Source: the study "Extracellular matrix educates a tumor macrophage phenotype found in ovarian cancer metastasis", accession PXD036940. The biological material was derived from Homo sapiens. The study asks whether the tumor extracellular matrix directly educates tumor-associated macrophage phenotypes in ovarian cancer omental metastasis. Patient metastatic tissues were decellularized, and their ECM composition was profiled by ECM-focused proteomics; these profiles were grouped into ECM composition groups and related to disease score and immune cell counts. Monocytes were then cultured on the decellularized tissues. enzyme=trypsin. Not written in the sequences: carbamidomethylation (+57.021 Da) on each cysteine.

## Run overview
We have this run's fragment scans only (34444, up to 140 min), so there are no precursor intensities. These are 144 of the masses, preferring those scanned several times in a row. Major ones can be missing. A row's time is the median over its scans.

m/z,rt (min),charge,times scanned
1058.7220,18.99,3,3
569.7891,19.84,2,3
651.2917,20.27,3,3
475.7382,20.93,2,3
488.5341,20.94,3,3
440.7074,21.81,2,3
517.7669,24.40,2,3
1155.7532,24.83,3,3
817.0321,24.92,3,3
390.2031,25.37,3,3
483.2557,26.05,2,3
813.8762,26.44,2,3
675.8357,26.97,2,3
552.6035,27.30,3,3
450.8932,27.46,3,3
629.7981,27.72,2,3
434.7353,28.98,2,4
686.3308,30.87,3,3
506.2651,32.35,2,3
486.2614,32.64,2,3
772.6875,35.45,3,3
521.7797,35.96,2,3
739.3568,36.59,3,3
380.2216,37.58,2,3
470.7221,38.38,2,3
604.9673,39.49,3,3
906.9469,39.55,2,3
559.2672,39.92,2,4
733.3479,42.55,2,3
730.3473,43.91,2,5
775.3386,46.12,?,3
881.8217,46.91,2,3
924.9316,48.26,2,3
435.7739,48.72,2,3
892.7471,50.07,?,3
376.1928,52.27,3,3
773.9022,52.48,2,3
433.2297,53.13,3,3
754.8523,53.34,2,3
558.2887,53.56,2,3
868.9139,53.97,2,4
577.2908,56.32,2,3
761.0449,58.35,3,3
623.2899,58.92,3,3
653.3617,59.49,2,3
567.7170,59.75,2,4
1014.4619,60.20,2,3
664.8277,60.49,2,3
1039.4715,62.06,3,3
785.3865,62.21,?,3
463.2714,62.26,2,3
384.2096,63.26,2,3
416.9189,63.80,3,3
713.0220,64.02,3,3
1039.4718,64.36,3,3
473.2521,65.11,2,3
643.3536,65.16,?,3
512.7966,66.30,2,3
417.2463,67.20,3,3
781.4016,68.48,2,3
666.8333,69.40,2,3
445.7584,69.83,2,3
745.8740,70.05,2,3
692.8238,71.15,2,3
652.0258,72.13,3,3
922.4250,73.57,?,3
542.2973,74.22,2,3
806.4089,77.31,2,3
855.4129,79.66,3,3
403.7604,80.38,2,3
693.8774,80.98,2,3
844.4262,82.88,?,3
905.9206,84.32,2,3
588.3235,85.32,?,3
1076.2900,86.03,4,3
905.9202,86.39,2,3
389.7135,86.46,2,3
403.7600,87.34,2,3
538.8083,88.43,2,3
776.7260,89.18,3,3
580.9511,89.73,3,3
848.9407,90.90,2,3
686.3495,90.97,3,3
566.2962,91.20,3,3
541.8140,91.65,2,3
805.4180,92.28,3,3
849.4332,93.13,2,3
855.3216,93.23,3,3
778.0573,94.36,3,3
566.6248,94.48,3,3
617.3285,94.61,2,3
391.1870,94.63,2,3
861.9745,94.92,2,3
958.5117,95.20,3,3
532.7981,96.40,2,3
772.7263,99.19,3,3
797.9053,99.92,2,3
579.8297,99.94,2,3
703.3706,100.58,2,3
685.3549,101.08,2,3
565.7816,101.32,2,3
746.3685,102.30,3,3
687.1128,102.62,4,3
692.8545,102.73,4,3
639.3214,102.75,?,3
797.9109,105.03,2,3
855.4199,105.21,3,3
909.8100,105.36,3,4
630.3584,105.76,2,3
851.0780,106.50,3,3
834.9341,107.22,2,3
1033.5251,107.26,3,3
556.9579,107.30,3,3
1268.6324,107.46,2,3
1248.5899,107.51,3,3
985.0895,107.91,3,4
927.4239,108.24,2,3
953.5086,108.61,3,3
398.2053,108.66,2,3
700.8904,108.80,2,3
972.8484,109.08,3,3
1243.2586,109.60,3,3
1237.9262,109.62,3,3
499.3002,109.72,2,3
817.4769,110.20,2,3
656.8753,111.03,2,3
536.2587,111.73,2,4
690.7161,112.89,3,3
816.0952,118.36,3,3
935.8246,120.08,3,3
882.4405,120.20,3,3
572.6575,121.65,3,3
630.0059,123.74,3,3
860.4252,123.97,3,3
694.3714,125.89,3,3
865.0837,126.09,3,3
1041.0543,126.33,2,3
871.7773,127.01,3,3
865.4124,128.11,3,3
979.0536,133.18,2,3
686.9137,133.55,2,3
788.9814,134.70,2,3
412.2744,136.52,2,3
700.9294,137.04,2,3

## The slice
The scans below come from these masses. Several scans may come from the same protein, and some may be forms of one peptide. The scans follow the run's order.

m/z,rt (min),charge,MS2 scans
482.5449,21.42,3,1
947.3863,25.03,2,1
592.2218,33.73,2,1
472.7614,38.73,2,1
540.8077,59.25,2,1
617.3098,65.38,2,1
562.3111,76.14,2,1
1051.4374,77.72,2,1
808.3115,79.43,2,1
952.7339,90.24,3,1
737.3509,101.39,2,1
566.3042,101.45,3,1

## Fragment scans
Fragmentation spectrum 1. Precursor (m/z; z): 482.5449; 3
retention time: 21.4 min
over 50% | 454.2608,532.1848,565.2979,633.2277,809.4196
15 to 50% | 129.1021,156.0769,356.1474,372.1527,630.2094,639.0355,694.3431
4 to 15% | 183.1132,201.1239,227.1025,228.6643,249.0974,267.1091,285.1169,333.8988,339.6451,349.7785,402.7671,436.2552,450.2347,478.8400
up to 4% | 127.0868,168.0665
Fragment matches:
mz,ion
156.08,y1 +H
285.12,y2 +E
372.15,y3 +S
532.18,y4 +C
633.23,y5 +T
454.26,b4
267.11,y2-18
436.26,b4-18
565.30,b5-18
694.34,b6-18
201.12,a2
227.10,internal PE
356.15,internal PEE
Likeliest peptide: EVKPEETTCSEH
Confidence: 0.99
Source protein: Mitochondrial import inner membrane translocase subunit Tim9 (TIMM9, Q9Y5J7)

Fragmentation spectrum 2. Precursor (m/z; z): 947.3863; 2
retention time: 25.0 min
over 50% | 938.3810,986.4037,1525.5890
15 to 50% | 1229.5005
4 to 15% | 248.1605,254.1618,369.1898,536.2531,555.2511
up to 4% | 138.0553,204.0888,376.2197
Fragment matches:
mz,ion
248.16,y2 +TK
376.22,y3 +Q
536.25,y4 +C
1525.59,y13
254.16,b2 +RP
369.19,b3 +D
555.25,b5 +GE
986.40,b9
1229.50,b11 +EN
938.38,precursor-18^2+
Likeliest peptide: RPDGEGCVDENECQTK
Confidence: 0.99
Source protein: Fibrillin-1 (FBN1, P35555)

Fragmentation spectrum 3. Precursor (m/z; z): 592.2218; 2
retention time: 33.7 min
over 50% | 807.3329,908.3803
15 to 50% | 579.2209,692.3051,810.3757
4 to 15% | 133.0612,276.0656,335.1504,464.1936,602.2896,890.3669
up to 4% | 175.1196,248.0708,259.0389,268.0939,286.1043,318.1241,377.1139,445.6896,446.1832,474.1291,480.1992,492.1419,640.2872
Fragment matches:
mz,ion
175.12,y1 +R
335.15,y2 +C
464.19,y3 +E
579.22,y4 +D
692.31,y5 +I
807.33,y6 +D
908.38,y7 +T
276.07,b2 +N[+0.9840]C
377.11,b3 +T
492.14,b4 +D
318.12,y2-17
446.18,y3-18
890.37,y7-18
445.69,y7-18^2+
259.04,b2-17
474.13,b4-18
248.07,a2
Likeliest peptide: N[+0.9840]CTDIDECR
Confidence: 0.99
Source protein: Fibrillin-1 (FBN1, P35555) (or a close relative)

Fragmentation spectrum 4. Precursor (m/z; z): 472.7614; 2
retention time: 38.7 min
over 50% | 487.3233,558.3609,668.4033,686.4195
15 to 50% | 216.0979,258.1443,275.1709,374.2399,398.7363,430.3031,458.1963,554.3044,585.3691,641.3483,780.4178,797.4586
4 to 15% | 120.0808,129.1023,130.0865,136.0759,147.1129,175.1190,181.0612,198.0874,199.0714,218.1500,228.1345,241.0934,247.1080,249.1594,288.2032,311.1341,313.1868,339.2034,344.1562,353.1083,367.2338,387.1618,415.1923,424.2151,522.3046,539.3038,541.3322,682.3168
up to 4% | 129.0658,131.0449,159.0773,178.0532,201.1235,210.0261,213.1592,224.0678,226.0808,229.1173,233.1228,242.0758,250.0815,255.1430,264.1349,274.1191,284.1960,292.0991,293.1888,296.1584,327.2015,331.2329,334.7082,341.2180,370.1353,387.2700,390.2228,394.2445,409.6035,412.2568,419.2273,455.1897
Fragment matches:
mz,ion
147.11,y1 +K
275.17,y2 +Q
374.24,y3 +V
487.32,y4 +L
558.36,y5 +A
686.42,y6 +Q
131.04,b1 +[+43.0058]-S
387.16,b3 +QQ
458.20,b4 +A
129.10,y1-18
130.09,y1-17
258.14,y2-17
541.33,y5-17
241.09,b2-18
242.08,b2-17
370.14,b3-17
213.16,internal LV
228.13,internal VQ
284.20,internal ALV
313.19,internal QAL
341.22,internal LVQ
412.26,internal QALV
Likeliest peptide: [+43.0058]-SQQALVQK
Confidence: 0.90
Source protein: ATP synthase peripheral stalk subunit b, mitochondrial (ATP5PB, P24539)

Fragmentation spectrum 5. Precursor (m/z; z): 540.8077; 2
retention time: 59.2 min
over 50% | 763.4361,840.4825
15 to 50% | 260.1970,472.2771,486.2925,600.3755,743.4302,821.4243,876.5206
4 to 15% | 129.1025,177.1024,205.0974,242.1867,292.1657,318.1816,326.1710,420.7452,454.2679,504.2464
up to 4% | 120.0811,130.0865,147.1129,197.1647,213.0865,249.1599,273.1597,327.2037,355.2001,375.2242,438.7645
Fragment matches:
mz,ion
147.11,y1 +K
260.20,y2 +L
375.22,y3 +D
472.28,y4 +P
600.38,y5 +K
763.44,y6 +Y
876.52,y7 +I
438.76,y7^2+
205.10,b2 +GF
318.18,b3 +I
821.42,b7
129.10,y1-18
130.09,y1-17
242.19,y2-18
454.27,y4-18
177.10,a2
213.09,internal PD
292.17,internal YK
326.17,internal PDL
504.25,internal YKPD
120.08,Imm-F
Likeliest peptide: GFIYKPDLK
Confidence: 0.99
Source protein: Fibrillin-1 (FBN1, P35555)

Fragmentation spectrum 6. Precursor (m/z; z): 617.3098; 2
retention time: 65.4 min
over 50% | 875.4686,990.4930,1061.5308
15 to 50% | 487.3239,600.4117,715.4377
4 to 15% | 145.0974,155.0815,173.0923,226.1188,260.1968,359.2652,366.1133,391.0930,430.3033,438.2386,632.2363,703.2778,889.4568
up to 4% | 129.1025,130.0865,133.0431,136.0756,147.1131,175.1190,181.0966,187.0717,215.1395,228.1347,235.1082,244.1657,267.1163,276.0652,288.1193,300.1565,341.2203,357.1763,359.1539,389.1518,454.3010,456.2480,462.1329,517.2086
Fragment matches:
mz,ion
147.11,y1 +K
260.20,y2 +L
359.27,y3 +V
430.30,y4 +A
487.32,y5 +G
600.41,y6 +L
715.44,y7 +D
875.47,y8 +C
438.24,y8^2+
990.49,y9 +D
1061.53,y10 +A
173.09,b2 +AT
359.15,b4 +AD
129.10,y1-18
130.09,y1-17
155.08,b2-18
226.12,b3-18
145.10,a2
187.07,internal AD
228.13,internal GAV
276.07,internal DC
288.12,internal TAD
341.22,internal LGAV
357.18,internal DLGA
389.15,internal CDL
391.09,internal DCD
462.13,internal ADCD
133.04,Imm-C(cam)
Likeliest peptide: ATADCDLGAVLK
Confidence: 0.99
Source protein: Pyruvate dehydrogenase protein X component, mitochondrial (PDHX, O00330)

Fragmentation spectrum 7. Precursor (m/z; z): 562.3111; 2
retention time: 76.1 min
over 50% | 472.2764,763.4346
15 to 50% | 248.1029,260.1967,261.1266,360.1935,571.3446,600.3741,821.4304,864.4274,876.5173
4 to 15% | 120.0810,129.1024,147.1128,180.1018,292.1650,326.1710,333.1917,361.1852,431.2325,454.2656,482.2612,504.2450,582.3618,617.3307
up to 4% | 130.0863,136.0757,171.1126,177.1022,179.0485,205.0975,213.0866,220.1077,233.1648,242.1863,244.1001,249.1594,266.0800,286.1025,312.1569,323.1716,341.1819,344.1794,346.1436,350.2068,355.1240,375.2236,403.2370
Compared with scan 5, the neutral mass is about 43.01 Da heavier. The peaks in common include that scan's y1, y2, y3, y4, y5, y6 and y7. Shifted by that mass: scan 5's b2 to 248.10, b3 to 361.19, b7 to 864.43.
Fragment matches:
mz,ion
147.11,y1 +K
260.20,y2 +L
375.22,y3 +D
472.28,y4 +P
600.37,y5 +K
763.43,y6 +Y
876.52,y7 +I
248.10,b2 +[+43.0058]-GF
361.19,b3 +I
864.43,b7
129.10,y1-18
130.09,y1-17
242.19,y2-18
454.27,y4-18
582.36,y5-18
220.11,a2
333.19,a3
213.09,internal PD
292.17,internal YK
326.17,internal PDL
341.18,internal KPD
504.25,internal YKPD
120.08,Imm-F
136.08,Imm-Y
Likeliest peptide: [+43.0058]-GFIYKPDLK
Confidence: 0.85
Source protein: Fibrillin-1 (FBN1, P35555)

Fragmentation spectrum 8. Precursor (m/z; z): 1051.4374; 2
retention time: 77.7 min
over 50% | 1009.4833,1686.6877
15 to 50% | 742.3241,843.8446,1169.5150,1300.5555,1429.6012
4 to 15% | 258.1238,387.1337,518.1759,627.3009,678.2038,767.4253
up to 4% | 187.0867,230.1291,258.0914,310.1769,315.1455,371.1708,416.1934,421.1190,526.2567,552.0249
Fragment matches:
mz,ion
310.18,y2 +YK
526.26,y4 +SE
627.30,y5 +T
742.32,y6 +N[+0.9840]
1009.48,y9 +PAV
1169.52,y10 +C
1300.56,y11 +M
1429.60,y12 +E
1686.69,y14 +PC
843.84,y14^2+
258.12,b2 +AW
315.15,b3 +G
416.19,b4 +T
230.13,a2
258.09,internal PC
387.13,internal PCE
421.12,internal CEM
518.18,internal PCEM
678.20,internal PCEMC
Likeliest peptide: AWGTPCEMCPAVN[+0.9840]TSEYK
Confidence: 0.99
Source protein: Fibrillin-1 (FBN1, P35555)

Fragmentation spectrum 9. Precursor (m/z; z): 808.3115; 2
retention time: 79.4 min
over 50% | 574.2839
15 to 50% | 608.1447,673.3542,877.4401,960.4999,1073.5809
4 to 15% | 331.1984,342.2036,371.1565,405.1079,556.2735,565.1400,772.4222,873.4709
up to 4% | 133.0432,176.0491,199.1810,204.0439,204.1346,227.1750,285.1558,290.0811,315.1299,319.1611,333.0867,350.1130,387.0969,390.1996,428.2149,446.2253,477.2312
Fragment matches:
mz,ion
204.13,y2 +GK
319.16,y3 +D
390.20,y4 +A
477.23,y5 +S
574.28,y6 +P
673.35,y7 +V
877.44,y9 +GF
204.04,b1 +[+43.0058]-C
333.09,b2 +E
608.14,b4 +CD
556.27,y6-18
176.05,a1
290.08,internal EC
371.16,internal PSAD
387.10,internal ECD-18
405.11,internal ECD
133.04,Imm-C(cam)
Likeliest peptide: [+43.0058]-CECDMGFVPSADGK
Confidence: 0.90
Source protein: Fibrillin-1 (FBN1, P35555)

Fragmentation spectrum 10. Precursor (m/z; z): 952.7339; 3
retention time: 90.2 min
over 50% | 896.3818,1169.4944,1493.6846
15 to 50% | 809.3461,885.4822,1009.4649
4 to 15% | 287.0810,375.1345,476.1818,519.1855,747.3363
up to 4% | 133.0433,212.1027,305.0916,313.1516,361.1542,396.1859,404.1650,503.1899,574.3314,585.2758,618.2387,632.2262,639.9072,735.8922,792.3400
Fragment matches:
mz,ion
809.35,y7
896.38,y8 +S
1009.46,y9 +L
1169.49,y10 +C
1493.68,y13 +PNI
747.34,y13^2+
305.09,b2 +[+43.0058]-TC
404.17,b3 +V
519.19,b4 +D
287.08,b2-18
212.10,internal NP
361.15,internal CLS
375.13,internal CVD
503.19,internal VNEC
133.04,Imm-C(cam)
Likeliest peptide: [+43.0058]-TCVDVNECDLNPNICLSGTCENTK
Confidence: 0.40
Source protein: Fibrillin-1 (FBN1, P35555), if the peptide is right

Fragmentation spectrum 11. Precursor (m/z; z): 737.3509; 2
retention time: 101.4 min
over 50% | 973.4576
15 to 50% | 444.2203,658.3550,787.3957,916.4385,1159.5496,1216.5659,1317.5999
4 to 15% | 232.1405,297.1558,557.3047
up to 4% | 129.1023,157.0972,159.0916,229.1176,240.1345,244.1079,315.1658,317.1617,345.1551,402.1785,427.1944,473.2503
Fragment matches:
mz,ion
232.14,y2 +GR
444.22,y4 +PD
557.30,y5 +L
658.36,y6 +T
787.40,y7 +E
916.44,y8 +E
973.46,y9 +G
1216.57,y11 +GW
1317.60,y12 +T
157.10,b1 +[+43.0058]-I
315.17,b3 +TG
427.19,y4-17
240.13,b2-18
297.16,b3-18
129.10,a1
244.11,internal GW
345.16,internal TGW
402.18,internal TGWG
159.09,Imm-W
Likeliest peptide: [+43.0058]-ITGWGEETLPDGR
Confidence: 0.85
Source protein: Tubulointerstitial nephritis antigen-like (TINAGL1, Q9GZM7)

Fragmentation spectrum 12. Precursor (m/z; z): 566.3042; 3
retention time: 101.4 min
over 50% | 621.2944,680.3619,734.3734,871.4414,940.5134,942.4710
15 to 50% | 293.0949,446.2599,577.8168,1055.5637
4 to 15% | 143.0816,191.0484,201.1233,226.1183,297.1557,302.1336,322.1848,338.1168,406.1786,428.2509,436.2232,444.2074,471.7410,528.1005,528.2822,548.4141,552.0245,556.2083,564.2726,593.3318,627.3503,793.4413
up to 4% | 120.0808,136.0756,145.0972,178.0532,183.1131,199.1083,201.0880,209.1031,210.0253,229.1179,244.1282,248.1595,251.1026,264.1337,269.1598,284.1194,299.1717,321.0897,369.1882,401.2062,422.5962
Fragment matches:
mz,ion
564.27,y6
621.29,y7 +G
734.37,y8 +L
871.44,y9 +H
436.22,y9^2+
942.47,y10 +A
471.74,y10^2+
1055.56,y11 +L
528.28,y11^2+
577.82,y12^2+ +V
627.35,y13^2+ +V
143.08,b1 +[+43.0058]-V
244.13,b2 +T
444.21,b4 +AE
226.12,b2-18
297.16,b3-18
201.09,internal AE
201.12,internal EV-28
209.10,internal AH
229.12,internal EV
302.13,internal TAE
322.18,internal LAH
Likeliest peptide: [+43.0058]-VTAEVVLAHLGGGSTSR
Confidence: 0.80
Source protein: Dolichyl-diphosphooligosaccharide--protein glycosyltransferase subunit 1 (RPN1, P04843), if the peptide is right

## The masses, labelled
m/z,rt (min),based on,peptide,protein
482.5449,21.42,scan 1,EVKPEETTCSEH,TIMM9
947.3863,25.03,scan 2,RPDGEGCVDENECQTK,FBN1
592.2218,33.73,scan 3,N[+0.9840]CTDIDECR,FBN1 (or a close relative)
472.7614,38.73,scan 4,[+43.0058]-SQQALVQK,ATP5PB
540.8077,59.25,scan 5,GFIYKPDLK,FBN1
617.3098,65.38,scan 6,ATADCDLGAVLK,PDHX
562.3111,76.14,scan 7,[+43.0058]-GFIYKPDLK,FBN1
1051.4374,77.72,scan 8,AWGTPCEMCPAVN[+0.9840]TSEYK,FBN1
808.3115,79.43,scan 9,[+43.0058]-CECDMGFVPSADGK,FBN1
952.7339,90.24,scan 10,[+43.0058]-TCVDVNECDLNPNICLSGTCENTK (only a guess),"FBN1, if the peptide is right"
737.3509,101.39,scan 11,[+43.0058]-ITGWGEETLPDGR,TINAGL1
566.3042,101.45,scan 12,[+43.0058]-VTAEVVLAHLGGGSTSR (uncertain),"RPN1, if the peptide is right"

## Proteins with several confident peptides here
- Scans 2, 3, 5, 7, 8 and 9: 5 peptides of Fibrillin-1 (FBN1, P35555). These scans cover residues 795-803, 1067-1075, 1429-1442, 1569-1586 and 2283-2298 of its 2871 residues. 1 of the peptides could also come from a close relative. Scan 10 may belong here too.